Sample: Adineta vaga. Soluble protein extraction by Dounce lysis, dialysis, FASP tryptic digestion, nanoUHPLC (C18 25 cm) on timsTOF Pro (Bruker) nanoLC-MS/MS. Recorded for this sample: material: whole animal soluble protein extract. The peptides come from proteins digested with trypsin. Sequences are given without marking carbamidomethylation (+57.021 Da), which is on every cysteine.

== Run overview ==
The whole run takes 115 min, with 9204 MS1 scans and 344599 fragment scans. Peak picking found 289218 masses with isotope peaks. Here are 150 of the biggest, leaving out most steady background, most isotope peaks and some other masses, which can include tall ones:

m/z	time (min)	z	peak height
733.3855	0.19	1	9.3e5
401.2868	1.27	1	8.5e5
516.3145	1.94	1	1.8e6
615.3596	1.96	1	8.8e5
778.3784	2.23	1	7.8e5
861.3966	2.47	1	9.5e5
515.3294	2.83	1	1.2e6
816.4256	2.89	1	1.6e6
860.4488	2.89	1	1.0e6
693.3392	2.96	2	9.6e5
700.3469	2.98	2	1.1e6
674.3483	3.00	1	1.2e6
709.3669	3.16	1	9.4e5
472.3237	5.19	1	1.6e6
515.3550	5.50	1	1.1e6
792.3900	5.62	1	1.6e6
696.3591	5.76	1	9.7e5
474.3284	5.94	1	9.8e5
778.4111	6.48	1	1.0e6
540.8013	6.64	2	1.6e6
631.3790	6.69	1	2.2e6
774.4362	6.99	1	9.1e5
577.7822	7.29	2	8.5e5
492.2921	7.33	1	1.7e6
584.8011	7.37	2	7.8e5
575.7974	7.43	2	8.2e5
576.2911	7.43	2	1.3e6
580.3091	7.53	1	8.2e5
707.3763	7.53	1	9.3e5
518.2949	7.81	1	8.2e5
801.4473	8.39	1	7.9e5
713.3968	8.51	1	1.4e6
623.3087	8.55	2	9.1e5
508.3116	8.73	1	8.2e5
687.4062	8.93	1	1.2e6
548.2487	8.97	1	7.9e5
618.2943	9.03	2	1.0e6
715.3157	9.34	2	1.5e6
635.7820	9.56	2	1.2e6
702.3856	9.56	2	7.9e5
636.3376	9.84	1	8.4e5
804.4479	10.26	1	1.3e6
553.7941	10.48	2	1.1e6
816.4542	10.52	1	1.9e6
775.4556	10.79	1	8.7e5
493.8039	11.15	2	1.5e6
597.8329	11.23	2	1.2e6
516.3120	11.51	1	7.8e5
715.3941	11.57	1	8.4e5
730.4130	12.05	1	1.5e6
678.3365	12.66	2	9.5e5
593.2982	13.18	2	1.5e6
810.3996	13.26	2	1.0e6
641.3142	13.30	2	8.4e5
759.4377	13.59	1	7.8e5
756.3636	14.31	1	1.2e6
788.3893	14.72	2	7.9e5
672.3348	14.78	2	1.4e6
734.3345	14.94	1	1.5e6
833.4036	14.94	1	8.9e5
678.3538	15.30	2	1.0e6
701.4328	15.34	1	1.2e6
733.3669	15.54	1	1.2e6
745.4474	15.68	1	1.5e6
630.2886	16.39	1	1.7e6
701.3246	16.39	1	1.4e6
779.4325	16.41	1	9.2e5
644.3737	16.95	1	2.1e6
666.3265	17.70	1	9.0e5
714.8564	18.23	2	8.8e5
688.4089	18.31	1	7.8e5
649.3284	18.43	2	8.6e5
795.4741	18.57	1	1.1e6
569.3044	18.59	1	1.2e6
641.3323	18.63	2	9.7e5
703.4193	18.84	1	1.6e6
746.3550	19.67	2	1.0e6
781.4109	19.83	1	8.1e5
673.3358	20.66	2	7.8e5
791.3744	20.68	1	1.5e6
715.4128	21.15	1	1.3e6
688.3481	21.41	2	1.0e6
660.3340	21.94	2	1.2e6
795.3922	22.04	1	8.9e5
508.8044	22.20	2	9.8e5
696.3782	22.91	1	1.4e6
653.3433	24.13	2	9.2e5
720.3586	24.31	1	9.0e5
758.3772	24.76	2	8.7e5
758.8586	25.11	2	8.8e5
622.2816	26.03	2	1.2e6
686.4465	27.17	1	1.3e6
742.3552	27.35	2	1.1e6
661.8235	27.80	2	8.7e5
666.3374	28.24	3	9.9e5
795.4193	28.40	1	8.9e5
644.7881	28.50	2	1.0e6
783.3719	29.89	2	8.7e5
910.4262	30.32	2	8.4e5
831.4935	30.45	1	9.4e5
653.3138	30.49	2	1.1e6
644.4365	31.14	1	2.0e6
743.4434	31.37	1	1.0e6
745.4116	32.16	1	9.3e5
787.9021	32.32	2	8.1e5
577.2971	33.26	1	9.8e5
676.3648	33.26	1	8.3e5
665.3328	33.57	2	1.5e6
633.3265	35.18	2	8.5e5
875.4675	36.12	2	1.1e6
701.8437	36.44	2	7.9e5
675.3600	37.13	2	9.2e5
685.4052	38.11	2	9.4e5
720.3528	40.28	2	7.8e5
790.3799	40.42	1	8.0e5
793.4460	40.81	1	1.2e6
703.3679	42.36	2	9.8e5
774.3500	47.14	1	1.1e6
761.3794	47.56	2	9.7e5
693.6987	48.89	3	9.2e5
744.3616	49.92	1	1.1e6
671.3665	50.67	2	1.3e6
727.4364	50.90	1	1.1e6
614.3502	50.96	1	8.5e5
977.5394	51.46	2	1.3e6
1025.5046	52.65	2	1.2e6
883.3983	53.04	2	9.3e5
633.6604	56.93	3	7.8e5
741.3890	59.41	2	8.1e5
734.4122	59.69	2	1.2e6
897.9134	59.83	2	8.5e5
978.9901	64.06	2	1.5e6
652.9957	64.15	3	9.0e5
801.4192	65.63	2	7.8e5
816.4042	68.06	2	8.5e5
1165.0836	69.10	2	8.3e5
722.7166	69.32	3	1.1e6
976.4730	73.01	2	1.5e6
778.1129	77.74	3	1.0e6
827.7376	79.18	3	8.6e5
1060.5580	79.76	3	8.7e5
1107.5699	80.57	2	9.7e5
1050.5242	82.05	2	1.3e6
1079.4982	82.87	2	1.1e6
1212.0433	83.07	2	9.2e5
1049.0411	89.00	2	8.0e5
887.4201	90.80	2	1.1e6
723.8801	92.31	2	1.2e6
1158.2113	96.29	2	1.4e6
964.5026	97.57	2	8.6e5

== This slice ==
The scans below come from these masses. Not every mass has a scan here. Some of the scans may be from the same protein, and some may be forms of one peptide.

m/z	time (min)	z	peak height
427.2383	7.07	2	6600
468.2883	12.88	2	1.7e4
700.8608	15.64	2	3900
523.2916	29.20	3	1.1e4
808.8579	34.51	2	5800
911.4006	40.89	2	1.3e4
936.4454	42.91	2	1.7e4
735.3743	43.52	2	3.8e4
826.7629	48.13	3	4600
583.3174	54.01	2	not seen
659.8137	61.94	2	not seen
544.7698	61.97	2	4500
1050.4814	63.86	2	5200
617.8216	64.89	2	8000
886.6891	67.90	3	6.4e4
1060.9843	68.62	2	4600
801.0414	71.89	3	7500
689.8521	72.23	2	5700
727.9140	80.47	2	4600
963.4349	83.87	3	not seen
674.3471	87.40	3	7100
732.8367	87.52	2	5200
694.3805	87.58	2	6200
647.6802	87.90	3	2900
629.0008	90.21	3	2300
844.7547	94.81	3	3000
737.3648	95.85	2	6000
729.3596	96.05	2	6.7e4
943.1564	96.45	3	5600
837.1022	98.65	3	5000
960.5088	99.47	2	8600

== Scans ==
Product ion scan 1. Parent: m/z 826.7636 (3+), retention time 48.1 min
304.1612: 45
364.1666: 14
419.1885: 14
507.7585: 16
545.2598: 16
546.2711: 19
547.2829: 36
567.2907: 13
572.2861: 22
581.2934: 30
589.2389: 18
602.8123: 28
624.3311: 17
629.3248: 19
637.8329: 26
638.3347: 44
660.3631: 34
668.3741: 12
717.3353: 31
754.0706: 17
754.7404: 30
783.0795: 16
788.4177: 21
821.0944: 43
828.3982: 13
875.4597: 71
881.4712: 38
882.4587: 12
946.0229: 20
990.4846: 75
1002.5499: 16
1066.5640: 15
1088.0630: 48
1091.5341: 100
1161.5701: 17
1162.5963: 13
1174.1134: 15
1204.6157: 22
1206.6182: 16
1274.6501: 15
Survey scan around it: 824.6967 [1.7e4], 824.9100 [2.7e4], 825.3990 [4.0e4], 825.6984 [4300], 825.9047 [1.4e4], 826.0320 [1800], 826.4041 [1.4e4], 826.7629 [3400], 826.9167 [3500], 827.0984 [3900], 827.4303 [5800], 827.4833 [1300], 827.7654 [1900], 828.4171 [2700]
Ion assignments: 1091.5341 y9, 990.4846 y8, 875.4597 y7, 1088.0630 b20++, 304.1612 y2, 821.0944 precursor-NH3+++, 881.4712 y15++, 547.2829 y4, 660.3631 y5, 717.3353 b7, 581.2934 b11++, 602.8123 y10++, 637.8329 b12++, 1204.6157 y10, 572.2861 b11-H2O++, 788.4177 y6, 546.2711 y9++, 629.3248 b12-NH3++, 589.2389 b6, 754.0706 y20+++, 1161.5701 b11, 507.7585 b10++, 1002.5499 y17++, 783.0795 y21+++, 1066.5640 y18++, 1174.1134 y21++, 1274.6501 b12, 419.1885 y3
First choice: MSGAQNKPTVFLLTDSQIKDER - 0.99
Protein: AAA+ ATPase domain-containing protein (EDS130_LOCUS17131, A0A814K1L8, Adineta ricciae)

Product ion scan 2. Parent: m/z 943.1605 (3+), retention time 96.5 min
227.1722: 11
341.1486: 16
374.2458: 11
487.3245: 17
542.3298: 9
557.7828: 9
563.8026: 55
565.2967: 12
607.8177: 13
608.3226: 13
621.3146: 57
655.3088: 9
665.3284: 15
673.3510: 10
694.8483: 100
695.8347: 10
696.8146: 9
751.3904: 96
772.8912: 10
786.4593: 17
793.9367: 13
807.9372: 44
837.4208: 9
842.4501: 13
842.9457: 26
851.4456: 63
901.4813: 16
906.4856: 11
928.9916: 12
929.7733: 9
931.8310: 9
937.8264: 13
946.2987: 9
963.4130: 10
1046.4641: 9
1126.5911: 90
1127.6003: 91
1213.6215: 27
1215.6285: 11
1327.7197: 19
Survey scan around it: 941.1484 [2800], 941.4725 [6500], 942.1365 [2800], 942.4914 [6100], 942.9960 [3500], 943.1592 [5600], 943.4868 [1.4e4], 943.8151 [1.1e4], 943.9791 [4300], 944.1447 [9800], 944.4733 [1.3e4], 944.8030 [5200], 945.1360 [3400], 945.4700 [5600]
Ion assignments: 694.8483 b13++, 751.3904 b14++, 1127.6003 y11 M+1, 1126.5911 y11, 851.4456 b16++, 621.3146 b12++, 563.8026 y11++, 807.9372 b15++, 1213.6215 y12, 786.4593 y7, 487.3245 y4, 341.1486 PGAD internal, 901.4813 y8, 793.9367 y15++, 842.4501 b16-H2O++, 374.2458 FIL internal
First choice: SFSDSHSLAPIVFILSPGADPMAQLVK - 0.90
Protein: a variant or close relative of AAA+ ATPase domain-containing protein (EDS130_LOCUS17131, A0A814K1L8, Adineta ricciae)

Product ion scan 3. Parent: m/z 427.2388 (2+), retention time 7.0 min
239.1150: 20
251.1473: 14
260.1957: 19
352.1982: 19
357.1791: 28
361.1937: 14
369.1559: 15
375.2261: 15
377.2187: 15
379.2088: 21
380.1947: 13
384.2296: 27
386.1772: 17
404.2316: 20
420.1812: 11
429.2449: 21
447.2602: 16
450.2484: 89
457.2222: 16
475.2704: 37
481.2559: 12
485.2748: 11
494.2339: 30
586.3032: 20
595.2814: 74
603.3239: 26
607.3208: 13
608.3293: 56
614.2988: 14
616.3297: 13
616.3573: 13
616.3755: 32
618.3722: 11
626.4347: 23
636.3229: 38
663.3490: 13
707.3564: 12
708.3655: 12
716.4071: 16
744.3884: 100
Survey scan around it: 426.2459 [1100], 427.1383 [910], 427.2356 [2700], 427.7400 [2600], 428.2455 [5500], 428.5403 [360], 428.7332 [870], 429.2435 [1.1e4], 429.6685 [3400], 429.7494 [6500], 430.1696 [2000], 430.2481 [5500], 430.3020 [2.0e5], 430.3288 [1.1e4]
Ion assignments: 450.2484 b4, 608.3293 a5, 636.3229 b5, 475.2704 y4, 603.3239 y5, 379.2088 b3, 586.3032 y5-NH3, 404.2316 y3, 716.4071 y6, 457.2222 QAWA internal, 361.1937 b3-H2O, 251.1473 b2, 707.3564 b6
First choice: HIQAWAK - 0.99
Protein: Glutathione peroxidase (XAT740_LOCUS7129, A0A813YF70, Adineta ricciae)

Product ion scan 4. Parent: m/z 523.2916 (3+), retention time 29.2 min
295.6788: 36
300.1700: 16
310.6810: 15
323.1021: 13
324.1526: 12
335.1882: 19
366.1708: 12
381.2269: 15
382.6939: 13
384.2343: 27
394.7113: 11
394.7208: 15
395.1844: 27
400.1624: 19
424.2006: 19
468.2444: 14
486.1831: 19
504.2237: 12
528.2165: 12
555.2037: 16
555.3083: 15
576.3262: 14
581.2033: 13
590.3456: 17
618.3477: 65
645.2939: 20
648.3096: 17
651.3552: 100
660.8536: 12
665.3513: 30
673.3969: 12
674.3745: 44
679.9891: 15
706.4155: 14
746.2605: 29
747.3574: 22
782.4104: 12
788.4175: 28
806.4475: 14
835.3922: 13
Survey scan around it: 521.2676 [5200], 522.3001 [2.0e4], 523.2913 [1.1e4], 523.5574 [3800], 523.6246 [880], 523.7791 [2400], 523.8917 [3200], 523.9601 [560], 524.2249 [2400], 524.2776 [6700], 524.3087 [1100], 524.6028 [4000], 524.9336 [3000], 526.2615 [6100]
Ion assignments: 618.3477 b5, 674.3745 y6, 384.2343 b3, 335.1882 y3, 382.6939 b6-NH3++, 660.8536 b11++
First choice: LRNPHYLPEISTK - 0.90
Protein: AAA+ ATPase domain-containing protein (EDS130_LOCUS17131, A0A814K1L8, Adineta ricciae)

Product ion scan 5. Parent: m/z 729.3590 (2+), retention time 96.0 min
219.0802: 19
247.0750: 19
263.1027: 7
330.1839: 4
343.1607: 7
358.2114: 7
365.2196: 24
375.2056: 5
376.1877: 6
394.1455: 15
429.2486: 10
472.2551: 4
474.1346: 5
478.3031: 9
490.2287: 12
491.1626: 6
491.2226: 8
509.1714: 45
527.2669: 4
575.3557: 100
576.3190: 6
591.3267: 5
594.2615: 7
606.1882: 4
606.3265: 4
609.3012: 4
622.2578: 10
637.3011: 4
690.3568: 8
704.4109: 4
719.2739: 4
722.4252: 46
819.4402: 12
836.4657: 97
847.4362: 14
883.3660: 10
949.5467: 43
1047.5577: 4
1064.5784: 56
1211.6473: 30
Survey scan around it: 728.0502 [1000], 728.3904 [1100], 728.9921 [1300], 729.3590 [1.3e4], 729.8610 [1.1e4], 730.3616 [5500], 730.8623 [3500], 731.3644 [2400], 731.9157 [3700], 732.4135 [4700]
Ion assignments: 575.3557 y5, 836.4657 y7, 1064.5784 y9, 722.4252 y6, 509.1714 b4, 949.5467 y8, 1211.6473 y10, 365.2196 y3, 247.0750 b2, 219.0802 a2, 394.1455 b3, 490.2287 FDIN internal, 819.4402 y7-NH3, 883.3660 b7, 622.2578 b5, 429.2486 PIFA internal, 478.3031 y4, 263.1027 FD internal, 594.2615 a5, 358.2114 FPI internal, 343.1607 DIN internal, 376.1877 FDI internal, 491.1626 b4-H2O, 375.2056 INF internal, 1047.5577 y9-NH3, 606.3265 y10++, 719.2739 b6-NH3, 472.2551 INFP internal
First choice: DMFDINFPIFAK - 0.99
Protein: Glutathione peroxidase (XAT740_LOCUS7129, A0A813YF70, Adineta ricciae)

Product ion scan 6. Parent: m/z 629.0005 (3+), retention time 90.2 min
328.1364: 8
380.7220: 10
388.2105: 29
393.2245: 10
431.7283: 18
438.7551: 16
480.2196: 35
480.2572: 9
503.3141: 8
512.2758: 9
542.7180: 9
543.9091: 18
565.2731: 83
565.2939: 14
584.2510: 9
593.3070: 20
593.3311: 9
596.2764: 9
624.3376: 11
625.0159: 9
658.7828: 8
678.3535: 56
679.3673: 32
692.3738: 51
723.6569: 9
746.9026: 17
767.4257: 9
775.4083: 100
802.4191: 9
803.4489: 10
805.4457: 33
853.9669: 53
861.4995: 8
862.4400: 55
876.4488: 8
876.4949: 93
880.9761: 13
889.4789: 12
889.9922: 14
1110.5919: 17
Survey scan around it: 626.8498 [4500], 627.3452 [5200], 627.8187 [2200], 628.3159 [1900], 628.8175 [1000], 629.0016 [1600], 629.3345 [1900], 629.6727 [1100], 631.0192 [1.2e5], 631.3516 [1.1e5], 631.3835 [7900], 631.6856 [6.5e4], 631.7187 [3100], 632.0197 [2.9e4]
Ion assignments: 775.4083 y7, 876.4949 b8, 565.2731 y5, 678.3535 y6, 862.4400 y8, 692.3738 b6, 480.2196 b4, 805.4457 b7, 388.2105 y7++, 593.3070 b5, 431.7283 y8++, 746.9026 b14++, 1110.5919 b10, 438.7551 b8++, 393.2245 y3, 512.2758 b9++
First choice: DNLHIVLAFSPIGDAFR - 0.99
Protein: AAA+ ATPase domain-containing protein (EDS130_LOCUS17131, A0A814K1L8, Adineta ricciae)

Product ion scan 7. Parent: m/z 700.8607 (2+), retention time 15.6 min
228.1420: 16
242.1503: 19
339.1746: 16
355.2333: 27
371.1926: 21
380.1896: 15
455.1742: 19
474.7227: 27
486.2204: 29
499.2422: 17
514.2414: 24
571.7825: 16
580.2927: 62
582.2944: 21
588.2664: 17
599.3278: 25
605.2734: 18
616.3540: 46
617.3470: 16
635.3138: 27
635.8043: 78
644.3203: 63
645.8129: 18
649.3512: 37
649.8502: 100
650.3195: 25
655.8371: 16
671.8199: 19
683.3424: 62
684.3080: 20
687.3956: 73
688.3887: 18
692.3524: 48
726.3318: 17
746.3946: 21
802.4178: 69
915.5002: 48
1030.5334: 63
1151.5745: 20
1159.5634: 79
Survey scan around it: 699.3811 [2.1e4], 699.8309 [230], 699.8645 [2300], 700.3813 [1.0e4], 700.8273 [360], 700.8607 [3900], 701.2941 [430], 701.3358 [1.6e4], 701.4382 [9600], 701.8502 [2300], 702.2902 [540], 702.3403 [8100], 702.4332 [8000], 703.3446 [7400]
Ion assignments: 1159.5634 y10, 635.8043 y11-NH3++, 687.3956 y6, 802.4178 y7, 1030.5334 y9, 644.3203 y11++, 580.2927 y10++, 692.3524 precursor-NH3++, 915.5002 y8, 616.3540 y5, 486.2204 b4, 635.3138 y11-H2O++, 599.3278 y5-NH3, 371.1926 b3, 242.1503 b2, 571.7825 y10-NH3++
First choice: LQEDLDAAQNRK - 0.99
Protein: AAA+ ATPase domain-containing protein (EDS130_LOCUS17131, A0A814K1L8, Adineta ricciae)

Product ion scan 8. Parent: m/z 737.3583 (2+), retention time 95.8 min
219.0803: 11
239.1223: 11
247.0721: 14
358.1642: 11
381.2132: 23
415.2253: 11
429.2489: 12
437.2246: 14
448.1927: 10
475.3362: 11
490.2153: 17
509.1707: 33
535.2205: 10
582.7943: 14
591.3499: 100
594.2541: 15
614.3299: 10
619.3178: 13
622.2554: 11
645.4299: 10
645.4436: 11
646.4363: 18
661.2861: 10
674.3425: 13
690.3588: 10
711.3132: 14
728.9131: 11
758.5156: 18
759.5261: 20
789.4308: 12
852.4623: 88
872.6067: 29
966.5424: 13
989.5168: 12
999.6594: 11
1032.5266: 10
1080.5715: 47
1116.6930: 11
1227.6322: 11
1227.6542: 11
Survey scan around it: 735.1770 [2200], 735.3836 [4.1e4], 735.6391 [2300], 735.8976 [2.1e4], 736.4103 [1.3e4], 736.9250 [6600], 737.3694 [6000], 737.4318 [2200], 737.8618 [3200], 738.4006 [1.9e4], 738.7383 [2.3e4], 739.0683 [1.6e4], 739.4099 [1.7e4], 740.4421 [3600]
Ion assignments: 591.3499 y5, 852.4623 y7, 1080.5715 y9, 509.1707 b4, 247.0721 b2, 219.0803 a2, 1227.6322 y10, 622.2554 b5, 614.3299 y10++
First choice: DMFDINFP(+15.99)IFAK - 0.25
Protein: Glutathione peroxidase (XAT740_LOCUS7129, A0A813YF70, Adineta ricciae), if the peptide is right

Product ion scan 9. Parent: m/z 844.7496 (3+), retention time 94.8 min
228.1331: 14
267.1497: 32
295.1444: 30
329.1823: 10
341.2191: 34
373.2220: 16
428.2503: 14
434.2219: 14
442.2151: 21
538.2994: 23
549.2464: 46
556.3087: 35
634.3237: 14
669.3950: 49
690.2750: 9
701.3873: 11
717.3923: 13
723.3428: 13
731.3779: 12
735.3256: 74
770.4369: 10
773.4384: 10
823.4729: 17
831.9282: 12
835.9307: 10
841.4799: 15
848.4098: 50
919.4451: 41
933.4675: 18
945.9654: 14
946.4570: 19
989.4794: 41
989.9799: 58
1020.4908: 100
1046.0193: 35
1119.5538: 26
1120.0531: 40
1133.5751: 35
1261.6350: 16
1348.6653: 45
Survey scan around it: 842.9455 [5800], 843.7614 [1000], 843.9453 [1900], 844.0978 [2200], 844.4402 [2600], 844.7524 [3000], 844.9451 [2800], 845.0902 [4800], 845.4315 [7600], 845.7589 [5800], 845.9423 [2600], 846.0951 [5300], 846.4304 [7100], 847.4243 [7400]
Ion assignments: 989.9799 y17++ M+1, 989.4794 y17++, 1120.0531 b19-H2O++, 1046.0193 y18++, 267.1497 a2, 295.1444 b2, 1119.5538 y19++, 442.2151 b3, 933.4675 y8, 373.2220 y3, 945.9654 y16++, 717.3923 y6, 701.3873 y12++
First choice: FFFLSNDEMLEILSETKDPTR - 0.90
Protein: AAA+ ATPase domain-containing protein (EDS130_LOCUS17131, A0A814K1L8, Adineta ricciae)

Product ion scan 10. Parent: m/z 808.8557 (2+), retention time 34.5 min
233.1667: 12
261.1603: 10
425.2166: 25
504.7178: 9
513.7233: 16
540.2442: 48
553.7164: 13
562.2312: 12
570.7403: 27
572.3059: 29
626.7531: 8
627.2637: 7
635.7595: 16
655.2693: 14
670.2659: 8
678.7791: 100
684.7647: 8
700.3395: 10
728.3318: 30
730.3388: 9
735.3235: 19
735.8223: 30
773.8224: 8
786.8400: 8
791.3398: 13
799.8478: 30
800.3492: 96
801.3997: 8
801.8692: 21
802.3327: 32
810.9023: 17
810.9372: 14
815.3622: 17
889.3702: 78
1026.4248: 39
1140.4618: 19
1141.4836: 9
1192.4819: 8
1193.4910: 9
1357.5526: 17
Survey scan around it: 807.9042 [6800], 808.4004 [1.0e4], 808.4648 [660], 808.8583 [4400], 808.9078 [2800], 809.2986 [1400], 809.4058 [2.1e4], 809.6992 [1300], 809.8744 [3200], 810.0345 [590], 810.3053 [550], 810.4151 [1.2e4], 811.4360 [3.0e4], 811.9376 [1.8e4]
Ion assignments: 678.7791 y11++, 800.3492 precursor-NH3++, 889.3702 y7, 540.2442 y4, 1026.4248 y8, 802.3327 y6, 728.3318 b6, 799.8478 precursor-H2O++, 735.8223 y12++ M+1, 570.7403 y9++, 425.2166 y3, 735.3235 y12++, 1140.4618 y9, 815.3622 b7, 513.7233 y8++, 655.2693 y5, 562.2312 y9-NH3++, 233.1667 a2, 261.1603 b2, 700.3395 a6, 1193.4910 b10 M+1, 504.7178 y8-H2O++, 670.2659 y11-NH3++, 626.7531 y10-NH3++, 1192.4819 b10
First choice: FISENHSFDDYSR - 0.99
Protein: AAA+ ATPase domain-containing protein (EDS130_LOCUS17131, A0A814K1L8, Adineta ricciae)

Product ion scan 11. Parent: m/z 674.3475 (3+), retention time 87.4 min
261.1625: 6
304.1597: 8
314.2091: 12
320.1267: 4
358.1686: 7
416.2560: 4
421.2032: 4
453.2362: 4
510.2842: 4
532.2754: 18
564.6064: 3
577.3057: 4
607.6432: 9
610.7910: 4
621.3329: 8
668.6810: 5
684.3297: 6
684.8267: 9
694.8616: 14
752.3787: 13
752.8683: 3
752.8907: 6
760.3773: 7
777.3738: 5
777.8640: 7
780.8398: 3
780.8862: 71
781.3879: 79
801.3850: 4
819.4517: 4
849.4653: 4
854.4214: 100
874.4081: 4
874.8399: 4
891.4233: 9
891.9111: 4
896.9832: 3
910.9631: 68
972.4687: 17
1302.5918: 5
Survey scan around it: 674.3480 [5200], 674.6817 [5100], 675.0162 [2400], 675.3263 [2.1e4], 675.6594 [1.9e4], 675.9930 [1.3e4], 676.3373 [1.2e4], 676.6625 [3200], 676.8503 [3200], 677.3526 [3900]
Ion assignments: 854.4214 y14++, 781.3879 y13++ M+1, 780.8862 y13++, 910.9631 y15++, 532.2754 y4, 972.4687 y8, 694.8616 y11++, 752.3787 y12++, 314.2091 b3, 607.6432 y15+++, 304.1597 y2, 621.3329 y10++, 760.3773 y6, 261.1625 LF internal, 668.6810 precursor-NH3+++, 320.1267 FGD internal
First choice: SLLFGDFLRPDLDVEER - 0.99
Protein: a variant or close relative of AAA+ ATPase domain-containing protein (EDS130_LOCUS17131, A0A814K1L8, Adineta ricciae)

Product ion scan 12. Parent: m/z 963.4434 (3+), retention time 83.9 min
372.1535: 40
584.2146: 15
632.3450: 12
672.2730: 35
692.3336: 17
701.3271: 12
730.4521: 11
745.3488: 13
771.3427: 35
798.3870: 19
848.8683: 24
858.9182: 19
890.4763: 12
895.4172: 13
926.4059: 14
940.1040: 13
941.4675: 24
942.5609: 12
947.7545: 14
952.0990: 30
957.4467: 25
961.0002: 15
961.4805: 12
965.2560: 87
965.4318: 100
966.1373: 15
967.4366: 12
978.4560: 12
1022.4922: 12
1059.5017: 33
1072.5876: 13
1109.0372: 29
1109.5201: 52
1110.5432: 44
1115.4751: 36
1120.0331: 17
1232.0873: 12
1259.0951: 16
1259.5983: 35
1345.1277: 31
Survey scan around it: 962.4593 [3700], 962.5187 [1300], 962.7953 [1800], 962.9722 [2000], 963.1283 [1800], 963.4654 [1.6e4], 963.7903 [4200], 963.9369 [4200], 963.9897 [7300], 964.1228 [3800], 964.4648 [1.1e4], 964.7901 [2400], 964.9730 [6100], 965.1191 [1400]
Ion assignments: 372.1535 b4, 672.2730 b7, 1259.5983 y21++ M+1, 771.3427 b8, 1059.5017 y17++, 1345.1277 y23++, 1109.0372 y18++, 957.4467 precursor-H2O+++, 848.8683 b15++, 858.9182 y14++, 1259.0951 y21++, 1022.4922 y8
First choice: AQGDGGWVCLQNCHLAVSWMQTLEK - 0.90
Protein: AAA+ ATPase domain-containing protein (EDS130_LOCUS17131, A0A814K1L8, Adineta ricciae)

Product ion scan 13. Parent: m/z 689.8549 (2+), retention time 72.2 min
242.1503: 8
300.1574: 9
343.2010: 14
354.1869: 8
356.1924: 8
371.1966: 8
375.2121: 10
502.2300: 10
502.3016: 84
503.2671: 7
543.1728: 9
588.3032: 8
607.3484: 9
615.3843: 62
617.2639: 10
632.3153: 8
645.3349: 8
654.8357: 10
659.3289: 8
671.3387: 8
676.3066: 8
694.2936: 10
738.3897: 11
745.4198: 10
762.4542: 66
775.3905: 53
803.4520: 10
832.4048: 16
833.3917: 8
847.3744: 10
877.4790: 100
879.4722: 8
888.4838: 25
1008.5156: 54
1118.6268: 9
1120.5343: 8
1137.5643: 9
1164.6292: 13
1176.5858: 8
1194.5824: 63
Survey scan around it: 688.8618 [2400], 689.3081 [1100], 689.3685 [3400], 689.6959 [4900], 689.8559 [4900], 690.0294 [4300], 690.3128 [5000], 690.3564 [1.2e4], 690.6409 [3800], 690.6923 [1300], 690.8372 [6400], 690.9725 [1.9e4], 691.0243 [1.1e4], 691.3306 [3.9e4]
Ion assignments: 877.4790 y7, 502.3016 y4, 762.4542 y6, 1194.5824 y10, 615.3843 y5, 1008.5156 y8, 343.2010 a4, 617.2639 b6, 745.4198 y6-NH3, 502.2300 b5, 1137.5643 y9, 300.1574 LGE internal, 242.1503 b3, 1176.5858 y10-H2O, 645.3349 y11-H2O++, 1120.5343 y9-NH3, 356.1924 INQ internal, 371.1966 b4
First choice: ALGEMDFINQLK - 0.99
Protein: a variant or close relative of AAA+ ATPase domain-containing protein (EDS130_LOCUS17131, A0A814K1L8, Adineta ricciae)

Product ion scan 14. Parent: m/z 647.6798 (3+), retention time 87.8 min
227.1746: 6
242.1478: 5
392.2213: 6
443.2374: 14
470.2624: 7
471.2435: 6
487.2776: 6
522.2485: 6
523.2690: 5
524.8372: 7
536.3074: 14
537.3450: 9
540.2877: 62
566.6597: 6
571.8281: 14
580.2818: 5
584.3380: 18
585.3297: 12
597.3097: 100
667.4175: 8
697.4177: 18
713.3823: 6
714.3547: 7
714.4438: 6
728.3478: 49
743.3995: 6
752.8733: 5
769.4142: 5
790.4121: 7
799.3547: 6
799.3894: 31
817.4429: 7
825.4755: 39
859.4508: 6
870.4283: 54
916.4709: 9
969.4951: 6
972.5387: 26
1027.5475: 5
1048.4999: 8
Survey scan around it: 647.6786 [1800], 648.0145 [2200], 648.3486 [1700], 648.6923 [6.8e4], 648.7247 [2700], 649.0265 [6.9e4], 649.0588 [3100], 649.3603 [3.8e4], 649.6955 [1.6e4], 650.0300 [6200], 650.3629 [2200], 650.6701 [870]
Ion assignments: 597.3097 y7, 540.2877 y6, 870.4283 y10, 728.3478 y8, 825.4755 b7, 799.3894 y9, 972.5387 b8, 584.3380 b5, 697.4177 b6, 443.2374 y5, 227.1746 b2, 969.4951 y11, 471.2435 ILED internal, 580.2818 y7-NH3, 523.2690 y6-NH3
First choice: IILEDIQFVAAMGPPGGGR - 0.99
Protein: AAA+ ATPase domain-containing protein (EDS130_LOCUS17131, A0A814K1L8, Adineta ricciae)

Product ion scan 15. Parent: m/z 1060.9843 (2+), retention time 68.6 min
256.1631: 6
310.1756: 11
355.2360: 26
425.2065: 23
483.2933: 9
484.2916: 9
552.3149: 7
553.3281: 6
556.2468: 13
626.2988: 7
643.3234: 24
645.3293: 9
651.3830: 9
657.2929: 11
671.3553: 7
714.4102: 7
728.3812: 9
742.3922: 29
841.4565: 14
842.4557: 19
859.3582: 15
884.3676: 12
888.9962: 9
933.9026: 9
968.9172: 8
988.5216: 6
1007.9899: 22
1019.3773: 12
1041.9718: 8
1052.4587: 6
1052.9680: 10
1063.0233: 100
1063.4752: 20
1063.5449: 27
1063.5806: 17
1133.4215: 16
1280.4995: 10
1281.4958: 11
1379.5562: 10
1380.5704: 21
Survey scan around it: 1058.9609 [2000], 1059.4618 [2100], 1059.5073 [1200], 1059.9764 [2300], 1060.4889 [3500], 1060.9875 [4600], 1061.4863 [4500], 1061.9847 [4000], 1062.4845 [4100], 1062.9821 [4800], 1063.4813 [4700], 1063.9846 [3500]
Ion assignments: 742.3922 b7, 355.2360 b4, 643.3234 b6, 425.2065 y3, 1133.4215 y9, 859.3582 y7, 841.4565 b8, 556.2468 y4, 1019.3773 y8, 310.1756 y2, 657.2929 y5, 1281.4958 y10 M+1, 1379.5562 y11, 1052.9680 precursor-NH3++ M+1, 1280.4995 y10, 483.2933 b5, 968.9172 y16++, 626.2988 b6-NH3, 1052.4587 precursor-NH3++, 988.5216 b9, 256.1631 b3
First choice: ALAVQCVVFNCSDTMDYK - 0.99
Protein: AAA+ ATPase domain-containing protein (EDS130_LOCUS17131, A0A814K1L8, Adineta ricciae)

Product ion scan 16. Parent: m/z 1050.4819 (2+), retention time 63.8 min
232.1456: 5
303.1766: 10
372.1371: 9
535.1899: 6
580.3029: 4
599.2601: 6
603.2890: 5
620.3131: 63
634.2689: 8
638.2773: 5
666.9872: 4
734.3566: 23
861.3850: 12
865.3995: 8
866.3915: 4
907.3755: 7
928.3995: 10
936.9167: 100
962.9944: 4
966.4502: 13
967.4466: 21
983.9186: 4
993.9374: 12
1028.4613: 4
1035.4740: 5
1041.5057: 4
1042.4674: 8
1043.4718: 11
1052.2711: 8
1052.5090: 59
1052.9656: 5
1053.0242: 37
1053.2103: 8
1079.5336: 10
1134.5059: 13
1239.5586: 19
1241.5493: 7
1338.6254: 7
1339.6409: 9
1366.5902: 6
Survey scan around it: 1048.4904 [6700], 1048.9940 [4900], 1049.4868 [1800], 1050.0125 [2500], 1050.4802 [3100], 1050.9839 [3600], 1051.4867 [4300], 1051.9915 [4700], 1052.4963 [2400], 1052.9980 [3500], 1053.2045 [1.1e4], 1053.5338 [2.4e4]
Ion assignments: 936.9167 y16++, 620.3131 y6, 734.3566 y7, 1239.5586 y11, 966.4502 y9, 1134.5059 b9, 861.3850 b7, 993.9374 y17++, 303.1766 y3, 1079.5336 y10, 928.3995 y16-NH3++, 634.2689 PNCYV internal, 865.3995 y8, 1338.6254 y12, 1366.5902 b11, 599.2601 b5, 603.2890 y6-NH3
First choice: LNPNCYVCITMNPGYAGR - 0.99
Protein: AAA+ ATPase domain-containing protein (EDS130_LOCUS17131, A0A814K1L8, Adineta ricciae)

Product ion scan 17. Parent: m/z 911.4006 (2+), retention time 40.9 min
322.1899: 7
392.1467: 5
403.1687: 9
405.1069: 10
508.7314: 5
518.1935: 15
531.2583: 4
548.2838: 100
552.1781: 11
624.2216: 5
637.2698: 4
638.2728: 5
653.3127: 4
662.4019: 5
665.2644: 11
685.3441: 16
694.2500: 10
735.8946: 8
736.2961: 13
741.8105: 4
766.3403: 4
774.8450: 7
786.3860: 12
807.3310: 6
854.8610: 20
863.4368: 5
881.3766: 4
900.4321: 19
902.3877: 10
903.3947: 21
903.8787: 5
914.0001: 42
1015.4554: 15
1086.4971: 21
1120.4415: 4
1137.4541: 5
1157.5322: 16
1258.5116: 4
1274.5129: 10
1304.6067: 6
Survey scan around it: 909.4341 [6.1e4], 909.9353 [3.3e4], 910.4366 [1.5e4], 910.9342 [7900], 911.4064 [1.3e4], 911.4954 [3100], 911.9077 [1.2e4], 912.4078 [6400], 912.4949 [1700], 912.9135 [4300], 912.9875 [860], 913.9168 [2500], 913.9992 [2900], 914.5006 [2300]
Ion assignments: 548.2838 y4, 1086.4971 y9, 854.8610 y14++, 900.4321 y7, 685.3441 y5, 1157.5322 y10, 1015.4554 y8, 518.1935 b4, 736.2961 b6, 786.3860 y6, 552.1781 CEDF internal, 665.2644 b5, 1274.5129 b11, 405.1069 CED internal, 902.3877 precursor-H2O++, 403.1687 b3, 322.1899 y2, 774.8450 y13++, 1304.6067 y11, 807.3310 b7, 1137.4541 b10, 392.1467 EDF internal, 741.8105 b13-H2O++, 637.2698 a5, 531.2583 y4-NH3, 766.3403 y13-NH3++, 1120.4415 b10-NH3
First choice: ICEDFAADNTHPEFR - 0.99
Protein: AAA+ ATPase domain-containing protein (EDS130_LOCUS17131, A0A814K1L8, Adineta ricciae)

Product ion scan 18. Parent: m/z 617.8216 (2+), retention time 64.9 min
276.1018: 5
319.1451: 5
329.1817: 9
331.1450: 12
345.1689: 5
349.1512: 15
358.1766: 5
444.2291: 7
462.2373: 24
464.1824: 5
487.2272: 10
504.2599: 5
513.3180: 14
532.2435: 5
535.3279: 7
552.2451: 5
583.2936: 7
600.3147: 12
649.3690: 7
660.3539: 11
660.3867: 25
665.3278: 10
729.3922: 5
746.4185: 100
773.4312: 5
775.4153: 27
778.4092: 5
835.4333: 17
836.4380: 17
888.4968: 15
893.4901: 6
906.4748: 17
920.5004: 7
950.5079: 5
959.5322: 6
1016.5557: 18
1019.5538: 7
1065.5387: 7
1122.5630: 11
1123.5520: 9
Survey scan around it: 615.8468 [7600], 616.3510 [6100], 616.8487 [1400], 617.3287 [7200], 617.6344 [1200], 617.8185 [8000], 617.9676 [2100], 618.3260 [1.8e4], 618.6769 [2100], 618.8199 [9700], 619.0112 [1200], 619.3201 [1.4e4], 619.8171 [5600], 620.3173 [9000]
Ion assignments: 775.4153 y6, 660.3867 y5, 1016.5557 y9, 888.4968 y7, 513.3180 y4, 959.5322 y8, 276.1018 b3
First choice: SMGALDFPQLR - 0.95
Protein: AAA+ ATPase domain-containing protein (EDS130_LOCUS17131, A0A814K1L8, Adineta ricciae)

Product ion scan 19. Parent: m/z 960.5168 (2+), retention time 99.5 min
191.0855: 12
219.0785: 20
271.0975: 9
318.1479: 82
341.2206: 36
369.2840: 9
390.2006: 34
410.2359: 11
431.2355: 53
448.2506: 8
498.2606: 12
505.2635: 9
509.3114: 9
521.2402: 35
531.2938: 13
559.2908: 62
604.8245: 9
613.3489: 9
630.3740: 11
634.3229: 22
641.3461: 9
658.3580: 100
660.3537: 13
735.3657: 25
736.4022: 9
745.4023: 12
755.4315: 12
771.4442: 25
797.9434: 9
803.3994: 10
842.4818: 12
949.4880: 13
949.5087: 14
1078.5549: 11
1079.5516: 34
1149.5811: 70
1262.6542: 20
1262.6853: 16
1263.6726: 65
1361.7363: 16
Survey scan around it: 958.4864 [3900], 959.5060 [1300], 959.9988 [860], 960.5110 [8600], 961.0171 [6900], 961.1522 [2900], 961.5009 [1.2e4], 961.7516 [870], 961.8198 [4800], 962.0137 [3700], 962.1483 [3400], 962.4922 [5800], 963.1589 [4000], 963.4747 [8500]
Ion assignments: 658.3580 b6, 318.1479 b3, 1149.5811 y10, 559.2908 b5, 431.2355 b4, 341.2206 VLQ internal, 521.2402 y4, 390.2006 y3, 735.3657 y6, 771.4442 b7, 634.3229 y5, 1262.6542 y11, 219.0785 b2, 1361.7363 y12, 949.5087 y8, 531.2938 a5, 745.4023 y13++, 842.4818 b8, 191.0855 a2, 1078.5549 y9, 736.4022 y13-H2O++
First choice: SMVLQVLAETLTLMNEK - 0.99
Protein: AAA+ ATPase domain-containing protein (EDS130_LOCUS17131, A0A814K1L8, Adineta ricciae)

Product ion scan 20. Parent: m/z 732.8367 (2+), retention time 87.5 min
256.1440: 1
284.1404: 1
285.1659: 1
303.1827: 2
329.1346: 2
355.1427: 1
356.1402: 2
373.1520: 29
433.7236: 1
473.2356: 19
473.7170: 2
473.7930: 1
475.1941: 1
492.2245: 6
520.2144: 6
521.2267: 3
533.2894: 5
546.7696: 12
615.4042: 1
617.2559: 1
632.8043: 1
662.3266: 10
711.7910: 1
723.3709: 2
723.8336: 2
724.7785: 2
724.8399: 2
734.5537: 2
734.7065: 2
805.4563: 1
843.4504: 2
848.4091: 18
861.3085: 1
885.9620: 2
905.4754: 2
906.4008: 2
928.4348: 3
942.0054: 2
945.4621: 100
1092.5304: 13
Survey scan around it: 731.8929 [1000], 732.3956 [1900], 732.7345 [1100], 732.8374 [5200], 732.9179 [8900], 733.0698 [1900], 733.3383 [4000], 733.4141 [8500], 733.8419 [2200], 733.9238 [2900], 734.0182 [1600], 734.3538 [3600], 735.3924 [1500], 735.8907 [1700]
Ion assignments: 945.4621 y7, 373.1520 b3, 473.2356 y7++, 848.4091 y6, 1092.5304 y8, 546.7696 y8++, 662.3266 y5, 492.2245 a4, 520.2144 b4, 533.2894 y4, 928.4348 y7-NH3, 723.8336 precursor-H2O++, 284.1404 PW internal, 355.1427 b3-H2O, 256.1440 PW-CO internal
First choice: GEWFPWENLMR - 0.99
Protein: AAA+ ATPase domain-containing protein (EDS130_LOCUS17131, A0A814K1L8, Adineta ricciae)

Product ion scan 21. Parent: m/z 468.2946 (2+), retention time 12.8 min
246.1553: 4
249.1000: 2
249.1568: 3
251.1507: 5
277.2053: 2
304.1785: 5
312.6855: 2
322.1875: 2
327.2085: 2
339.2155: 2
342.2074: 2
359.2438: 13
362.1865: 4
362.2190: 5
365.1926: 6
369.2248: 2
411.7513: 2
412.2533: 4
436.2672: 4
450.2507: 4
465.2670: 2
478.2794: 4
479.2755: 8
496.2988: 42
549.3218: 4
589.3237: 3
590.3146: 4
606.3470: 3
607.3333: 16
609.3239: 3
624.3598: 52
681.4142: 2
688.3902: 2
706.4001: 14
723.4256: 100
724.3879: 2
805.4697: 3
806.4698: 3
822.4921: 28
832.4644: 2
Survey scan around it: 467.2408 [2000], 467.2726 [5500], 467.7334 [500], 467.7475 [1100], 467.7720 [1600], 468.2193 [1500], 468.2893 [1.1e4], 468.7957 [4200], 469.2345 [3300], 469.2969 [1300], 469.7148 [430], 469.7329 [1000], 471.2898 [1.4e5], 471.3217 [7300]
Ion assignments: 723.4256 y6, 624.3598 y5, 496.2988 y4, 822.4921 y7, 607.3333 y5-NH3, 706.4001 y6-NH3, 359.2438 y3, 479.2755 y4-NH3, 365.1926 VQH internal, 251.1507 HL internal, 362.2190 y6++, 246.1553 y2, 478.2794 VQHL internal, 805.4697 y7-NH3, 322.1875 HLA internal, 312.6855 y5++, 342.2074 y3-NH3, 411.7513 y7++
First choice: IVVQHLAR - 0.95
Protein: Tautomerase cis-CaaD-like domain-containing protein (IZO911_LOCUS23031, A0A818PA31, Adineta steineri)

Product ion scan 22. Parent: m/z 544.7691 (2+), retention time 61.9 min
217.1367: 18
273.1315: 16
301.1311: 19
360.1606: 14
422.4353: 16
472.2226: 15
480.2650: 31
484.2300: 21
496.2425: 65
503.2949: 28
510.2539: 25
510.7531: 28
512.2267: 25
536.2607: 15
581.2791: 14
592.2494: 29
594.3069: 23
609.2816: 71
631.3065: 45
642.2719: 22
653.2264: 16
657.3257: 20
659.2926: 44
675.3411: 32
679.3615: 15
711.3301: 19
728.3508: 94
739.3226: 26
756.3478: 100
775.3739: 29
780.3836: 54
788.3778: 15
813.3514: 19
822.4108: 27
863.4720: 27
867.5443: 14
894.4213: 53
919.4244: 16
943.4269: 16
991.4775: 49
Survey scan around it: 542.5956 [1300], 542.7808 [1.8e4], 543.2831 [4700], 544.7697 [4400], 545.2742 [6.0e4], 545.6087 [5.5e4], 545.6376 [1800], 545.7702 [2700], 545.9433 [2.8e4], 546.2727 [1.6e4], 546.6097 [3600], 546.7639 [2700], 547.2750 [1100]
Ion assignments: 756.3478 b6, 728.3508 a6, 609.2816 b5, 496.2425 y7++, 780.3836 y5, 894.4213 y6, 991.4775 y7, 659.2926 PNWNF internal, 480.2650 y3, 592.2494 b5-NH3, 739.3226 b6-NH3, 512.2267 PNWN internal, 594.3069 y4, 301.1311 NW internal, 536.2607 precursor-NH3++
First choice: PPNWNFWK - 0.99
Protein: Glutathione peroxidase (XAT740_LOCUS7129, A0A813YF70, Adineta ricciae)

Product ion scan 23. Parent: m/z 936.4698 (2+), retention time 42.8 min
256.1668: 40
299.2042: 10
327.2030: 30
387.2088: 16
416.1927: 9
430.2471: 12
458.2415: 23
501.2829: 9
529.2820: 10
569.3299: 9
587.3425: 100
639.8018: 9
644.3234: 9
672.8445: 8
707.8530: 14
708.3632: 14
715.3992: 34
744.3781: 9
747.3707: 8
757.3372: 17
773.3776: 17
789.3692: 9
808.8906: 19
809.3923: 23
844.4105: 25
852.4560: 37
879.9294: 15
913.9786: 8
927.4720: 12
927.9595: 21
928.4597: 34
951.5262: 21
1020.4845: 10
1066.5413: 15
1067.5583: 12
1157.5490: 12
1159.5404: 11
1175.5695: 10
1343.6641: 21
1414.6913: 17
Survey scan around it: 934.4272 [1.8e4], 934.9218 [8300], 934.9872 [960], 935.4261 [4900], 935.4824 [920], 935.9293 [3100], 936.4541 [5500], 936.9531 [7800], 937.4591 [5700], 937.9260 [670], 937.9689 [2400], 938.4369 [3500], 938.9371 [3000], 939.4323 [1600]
Ion assignments: 587.3425 y5, 256.1668 b3, 852.4560 y7, 928.4597 precursor-NH3++ M+1, 715.3992 y6, 327.2030 b4, 844.4105 y15++, 809.3923 y14++ M+1, 458.2415 b5, 951.5262 y8, 927.9595 precursor-NH3++, 1343.6641 y11, 808.8906 y14++, 1414.6913 y12, 773.3776 y13++, 879.9294 y16++, 707.8530 y12++, 1157.5490 b11, 927.4720 precursor-H2O++, 430.2471 a5, 529.2820 b6, 1020.4845 b10, 501.2829 a6, 569.3299 y5-H2O, 789.3692 b8-NH3
First choice: LAAAMANYDVHQPEITK - 0.99
Protein: AAA+ ATPase domain-containing protein (EDS130_LOCUS17131, A0A814K1L8, Adineta ricciae)

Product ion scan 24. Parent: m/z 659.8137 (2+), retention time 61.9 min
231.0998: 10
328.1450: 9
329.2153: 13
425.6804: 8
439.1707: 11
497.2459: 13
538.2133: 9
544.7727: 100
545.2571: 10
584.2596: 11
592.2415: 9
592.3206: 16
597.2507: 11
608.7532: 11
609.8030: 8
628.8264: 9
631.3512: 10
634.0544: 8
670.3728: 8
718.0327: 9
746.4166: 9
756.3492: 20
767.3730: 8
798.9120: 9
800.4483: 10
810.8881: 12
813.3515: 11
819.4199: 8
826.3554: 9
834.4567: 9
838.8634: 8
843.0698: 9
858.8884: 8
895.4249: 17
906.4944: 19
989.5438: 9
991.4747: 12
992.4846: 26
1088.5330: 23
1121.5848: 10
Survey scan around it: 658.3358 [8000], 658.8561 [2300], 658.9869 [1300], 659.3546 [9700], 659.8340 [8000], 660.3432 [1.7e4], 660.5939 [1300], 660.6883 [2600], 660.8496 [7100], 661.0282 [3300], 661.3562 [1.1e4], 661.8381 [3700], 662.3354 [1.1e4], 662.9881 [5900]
Ion assignments: 544.7727 y8++, 1088.5330 y8, 756.3492 PPNWNF internal, 991.4747 y7, 231.0998 b2, 328.1450 b3
First choice: TEPPNWNFWK - 0.60
Protein: Glutathione peroxidase (XAT740_LOCUS7129, A0A813YF70, Adineta ricciae), if the peptide is right

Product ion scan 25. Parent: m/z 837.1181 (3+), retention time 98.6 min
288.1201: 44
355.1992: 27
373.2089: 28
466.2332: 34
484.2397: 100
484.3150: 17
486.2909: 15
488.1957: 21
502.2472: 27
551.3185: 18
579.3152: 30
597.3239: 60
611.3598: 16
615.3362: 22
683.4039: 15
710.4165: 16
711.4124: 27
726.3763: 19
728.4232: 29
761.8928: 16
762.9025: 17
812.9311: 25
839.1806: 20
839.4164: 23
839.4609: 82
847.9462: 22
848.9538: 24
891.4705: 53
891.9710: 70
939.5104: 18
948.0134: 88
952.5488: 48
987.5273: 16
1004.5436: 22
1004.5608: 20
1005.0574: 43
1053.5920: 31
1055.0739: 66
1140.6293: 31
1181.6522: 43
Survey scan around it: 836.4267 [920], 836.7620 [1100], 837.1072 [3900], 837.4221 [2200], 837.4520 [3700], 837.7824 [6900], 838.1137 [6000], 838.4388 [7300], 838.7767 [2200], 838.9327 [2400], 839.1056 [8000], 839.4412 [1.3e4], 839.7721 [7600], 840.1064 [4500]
Ion assignments: -
First choice: no peptide assigned

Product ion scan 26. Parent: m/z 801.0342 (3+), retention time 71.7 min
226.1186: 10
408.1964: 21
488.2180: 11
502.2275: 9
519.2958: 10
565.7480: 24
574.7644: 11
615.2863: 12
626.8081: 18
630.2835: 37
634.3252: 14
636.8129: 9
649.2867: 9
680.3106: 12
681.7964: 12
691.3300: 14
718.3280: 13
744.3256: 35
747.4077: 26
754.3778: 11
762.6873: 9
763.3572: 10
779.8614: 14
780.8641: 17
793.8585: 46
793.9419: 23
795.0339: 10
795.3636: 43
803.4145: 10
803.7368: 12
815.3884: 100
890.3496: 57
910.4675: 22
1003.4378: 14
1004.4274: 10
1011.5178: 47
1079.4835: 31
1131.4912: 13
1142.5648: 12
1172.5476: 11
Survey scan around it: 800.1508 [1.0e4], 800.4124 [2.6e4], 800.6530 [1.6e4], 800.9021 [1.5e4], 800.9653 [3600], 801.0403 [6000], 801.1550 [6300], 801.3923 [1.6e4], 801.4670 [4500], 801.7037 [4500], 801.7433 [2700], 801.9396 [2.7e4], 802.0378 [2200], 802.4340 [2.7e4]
Ion assignments: 815.3884 y6, 793.8585 b13++, 795.3636 precursor-NH3+++, 744.3256 b12++, 1079.4835 y17++, 565.7480 b9++, 408.1964 y6++, 718.3280 y5, 615.2863 b10++, 1172.5476 y9, 754.3778 y12++, 488.2180 b8-H2O++, 226.1186 b2-H2O, 795.0339 precursor-H2O+++, 762.6873 y18+++
First choice: DKGYDWEVHVEEVPPEMWR - 0.90
Protein: Tautomerase cis-CaaD-like domain-containing protein (IZO911_LOCUS23031, A0A818PA31, Adineta steineri)

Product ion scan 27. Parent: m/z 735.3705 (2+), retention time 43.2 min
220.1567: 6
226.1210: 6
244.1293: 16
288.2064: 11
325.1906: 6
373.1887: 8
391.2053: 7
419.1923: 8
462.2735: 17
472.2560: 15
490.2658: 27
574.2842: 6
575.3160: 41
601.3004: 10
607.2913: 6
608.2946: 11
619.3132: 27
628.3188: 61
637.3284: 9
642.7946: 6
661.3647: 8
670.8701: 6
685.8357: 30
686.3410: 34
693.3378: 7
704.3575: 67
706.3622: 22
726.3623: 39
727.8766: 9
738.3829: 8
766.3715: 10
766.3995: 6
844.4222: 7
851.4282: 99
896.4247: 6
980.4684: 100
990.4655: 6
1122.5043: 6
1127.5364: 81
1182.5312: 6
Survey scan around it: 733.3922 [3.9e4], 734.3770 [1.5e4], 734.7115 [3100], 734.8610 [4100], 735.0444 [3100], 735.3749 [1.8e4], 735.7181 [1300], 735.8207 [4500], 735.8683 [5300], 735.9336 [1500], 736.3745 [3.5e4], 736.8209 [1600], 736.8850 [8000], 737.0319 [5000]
Ion assignments: 980.4684 y8, 851.4282 y7, 1127.5364 y9, 704.3575 y6, 628.3188 y10++, 575.3160 y5, 726.3623 precursor-H2O++, 686.3410 y6-H2O, 685.8357 y11++, 619.3132 b5, 490.2658 b4, 462.2735 a4, 244.1293 DK internal, 472.2560 b4-H2O, 288.2064 y2, 766.3715 b6, 601.3004 b5-H2O, 738.3829 a6, 325.1906 b3-H2O, 1182.5312 b10
First choice: VDKFEFEGTEIR - 0.99
Protein: AAA+ ATPase domain-containing protein (EDS130_LOCUS17131, A0A814K1L8, Adineta ricciae)

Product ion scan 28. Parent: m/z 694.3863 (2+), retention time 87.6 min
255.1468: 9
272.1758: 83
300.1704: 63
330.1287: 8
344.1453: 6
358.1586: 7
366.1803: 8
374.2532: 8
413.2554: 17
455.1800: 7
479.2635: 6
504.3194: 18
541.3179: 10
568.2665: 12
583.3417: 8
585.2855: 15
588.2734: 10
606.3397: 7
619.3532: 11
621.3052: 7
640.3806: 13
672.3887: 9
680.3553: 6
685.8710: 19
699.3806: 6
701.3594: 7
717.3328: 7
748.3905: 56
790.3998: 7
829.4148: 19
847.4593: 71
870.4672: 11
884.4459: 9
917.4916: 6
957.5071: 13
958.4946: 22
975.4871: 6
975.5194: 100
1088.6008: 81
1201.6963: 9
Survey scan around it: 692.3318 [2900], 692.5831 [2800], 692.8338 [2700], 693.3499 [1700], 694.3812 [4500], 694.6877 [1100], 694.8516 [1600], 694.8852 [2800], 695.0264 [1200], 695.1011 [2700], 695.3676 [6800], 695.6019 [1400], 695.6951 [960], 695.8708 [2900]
Ion assignments: 975.5194 y8, 272.1758 a2, 1088.6008 y9, 847.4593 y7, 300.1704 b2, 748.3905 y6, 958.4946 y8-NH3, 685.8710 precursor-NH3++, 504.3194 y4, 413.2554 b3, 640.3806 b5, 957.5071 y8-H2O, 619.3532 y5, 541.3179 b4, 884.4459 b7, 1201.6963 y10, 366.1803 y6-NH3++, 358.1586 EDI internal, 344.1453 VED internal, 479.2635 y8-H2O++
First choice: WLIQVEDIMLK - 0.99
Protein: AAA+ ATPase domain-containing protein (EDS130_LOCUS17131, A0A814K1L8, Adineta ricciae)

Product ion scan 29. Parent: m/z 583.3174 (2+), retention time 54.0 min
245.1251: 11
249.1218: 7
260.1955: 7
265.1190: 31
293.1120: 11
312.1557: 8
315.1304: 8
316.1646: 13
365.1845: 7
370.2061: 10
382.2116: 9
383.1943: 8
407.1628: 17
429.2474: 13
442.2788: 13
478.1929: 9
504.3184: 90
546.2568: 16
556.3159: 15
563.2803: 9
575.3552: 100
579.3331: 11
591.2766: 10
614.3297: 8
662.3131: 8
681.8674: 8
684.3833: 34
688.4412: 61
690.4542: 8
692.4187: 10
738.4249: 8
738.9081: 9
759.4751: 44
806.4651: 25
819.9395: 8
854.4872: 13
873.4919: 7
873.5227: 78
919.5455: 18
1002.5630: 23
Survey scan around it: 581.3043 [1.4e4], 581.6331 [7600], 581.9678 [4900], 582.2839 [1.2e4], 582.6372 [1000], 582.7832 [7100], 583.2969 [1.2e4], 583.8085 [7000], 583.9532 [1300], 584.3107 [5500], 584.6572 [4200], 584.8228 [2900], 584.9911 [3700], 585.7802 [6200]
Ion assignments: 575.3552 y5, 504.3184 y4, 873.5227 y8, 688.4412 y6, 759.4751 y7, 265.1190 a2, 1002.5630 y9, 429.2474 IAPF internal, 316.1646 APF internal, 293.1120 b2, 591.2766 b5, 370.2061 NAIA internal, 478.1929 b4, 563.2803 a5, 315.1304 ENA internal, 662.3131 b6, 260.1955 y2
First choice: YENAIAPFIK - 0.95
Protein: Tautomerase cis-CaaD-like domain-containing protein (IZO911_LOCUS23031, A0A818PA31, Adineta steineri)

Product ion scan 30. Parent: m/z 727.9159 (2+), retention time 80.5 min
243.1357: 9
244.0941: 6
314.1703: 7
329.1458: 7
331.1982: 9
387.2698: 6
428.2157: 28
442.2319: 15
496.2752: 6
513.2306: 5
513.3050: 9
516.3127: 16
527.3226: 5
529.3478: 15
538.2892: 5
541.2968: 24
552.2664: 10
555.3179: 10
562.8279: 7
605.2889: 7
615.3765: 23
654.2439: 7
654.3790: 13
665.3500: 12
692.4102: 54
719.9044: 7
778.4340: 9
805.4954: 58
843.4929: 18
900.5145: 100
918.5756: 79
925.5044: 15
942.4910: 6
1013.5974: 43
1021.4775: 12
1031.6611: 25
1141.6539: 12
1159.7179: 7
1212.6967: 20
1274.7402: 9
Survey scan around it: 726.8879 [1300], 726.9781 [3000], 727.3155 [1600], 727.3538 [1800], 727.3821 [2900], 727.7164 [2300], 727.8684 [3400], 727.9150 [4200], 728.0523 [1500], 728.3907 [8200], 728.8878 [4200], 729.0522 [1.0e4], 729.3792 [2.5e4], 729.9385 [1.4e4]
Ion assignments: -
First choice: not identified

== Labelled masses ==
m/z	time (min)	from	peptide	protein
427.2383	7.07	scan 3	HIQAWAK	Glutathione peroxidase (A0A813YF70)
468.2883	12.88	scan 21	IVVQHLAR	Tautomerase cis-CaaD-like domain-containing protein (A0A818PA31)
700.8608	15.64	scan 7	LQEDLDAAQNRK	AAA+ ATPase domain-containing protein (A0A814K1L8)
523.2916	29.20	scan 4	LRNPHYLPEISTK	AAA+ ATPase domain-containing protein (A0A814K1L8)
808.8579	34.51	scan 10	FISENHSFDDYSR	AAA+ ATPase domain-containing protein (A0A814K1L8)
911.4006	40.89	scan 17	ICEDFAADNTHPEFR	AAA+ ATPase domain-containing protein (A0A814K1L8)
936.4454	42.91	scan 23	LAAAMANYDVHQPEITK	AAA+ ATPase domain-containing protein (A0A814K1L8)
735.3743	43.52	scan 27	VDKFEFEGTEIR	AAA+ ATPase domain-containing protein (A0A814K1L8)
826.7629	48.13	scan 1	MSGAQNKPTVFLLTDSQIKDER	AAA+ ATPase domain-containing protein (A0A814K1L8)
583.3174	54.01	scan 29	YENAIAPFIK	Tautomerase cis-CaaD-like domain-containing protein (A0A818PA31)
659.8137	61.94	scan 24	TEPPNWNFWK (uncertain)	Glutathione peroxidase (A0A813YF70), if the peptide is right
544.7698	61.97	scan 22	PPNWNFWK	Glutathione peroxidase (A0A813YF70)
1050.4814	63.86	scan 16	LNPNCYVCITMNPGYAGR	AAA+ ATPase domain-containing protein (A0A814K1L8)
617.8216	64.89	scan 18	SMGALDFPQLR	AAA+ ATPase domain-containing protein (A0A814K1L8)
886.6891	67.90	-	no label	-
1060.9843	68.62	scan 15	ALAVQCVVFNCSDTMDYK	AAA+ ATPase domain-containing protein (A0A814K1L8)
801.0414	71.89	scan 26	DKGYDWEVHVEEVPPEMWR	Tautomerase cis-CaaD-like domain-containing protein (A0A818PA31)
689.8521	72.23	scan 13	ALGEMDFINQLK	a variant or close relative of AAA+ ATPase domain-containing protein (A0A814K1L8)
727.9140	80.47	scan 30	no label	-
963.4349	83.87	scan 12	AQGDGGWVCLQNCHLAVSWMQTLEK	AAA+ ATPase domain-containing protein (A0A814K1L8)
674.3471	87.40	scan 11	SLLFGDFLRPDLDVEER	a variant or close relative of AAA+ ATPase domain-containing protein (A0A814K1L8)
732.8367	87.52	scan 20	GEWFPWENLMR	AAA+ ATPase domain-containing protein (A0A814K1L8)
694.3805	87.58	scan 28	WLIQVEDIMLK	AAA+ ATPase domain-containing protein (A0A814K1L8)
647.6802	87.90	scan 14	IILEDIQFVAAMGPPGGGR	AAA+ ATPase domain-containing protein (A0A814K1L8)
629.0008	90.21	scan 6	DNLHIVLAFSPIGDAFR	AAA+ ATPase domain-containing protein (A0A814K1L8)
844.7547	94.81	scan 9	FFFLSNDEMLEILSETKDPTR	AAA+ ATPase domain-containing protein (A0A814K1L8)
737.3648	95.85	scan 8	DMFDINFP(+15.99)IFAK (only a guess)	Glutathione peroxidase (A0A813YF70), if the peptide is right
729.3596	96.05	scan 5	DMFDINFPIFAK	Glutathione peroxidase (A0A813YF70)
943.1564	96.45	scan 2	SFSDSHSLAPIVFILSPGADPMAQLVK	a variant or close relative of AAA+ ATPase domain-containing protein (A0A814K1L8)
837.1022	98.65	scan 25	no label	-
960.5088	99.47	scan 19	SMVLQVLAETLTLMNEK	AAA+ ATPase domain-containing protein (A0A814K1L8)

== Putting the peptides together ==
- Scans 1, 2, 4, 6, 7, 9, 10, 11, 12, 13, 14, 15, 16, 17, 18, 19, 20, 23, 27 and 28: 20 peptides of AAA+ ATPase domain-containing protein (EDS130_LOCUS17131, A0A814K1L8, Adineta ricciae) or of its close relatives.
- Scans 3, 5 and 22: 3 peptides of Glutathione peroxidase (XAT740_LOCUS7129, A0A813YF70, Adineta ricciae). These scans cover residues 378-396 and 423-430 of its 471 residues. Scans 8 and 24 may belong here too.
- Scans 21, 26 and 29: 3 peptides of Tautomerase cis-CaaD-like domain-containing protein (IZO911_LOCUS23031, A0A818PA31, Adineta steineri). These scans cover residues 64-71 and 86-114 of its 140 residues.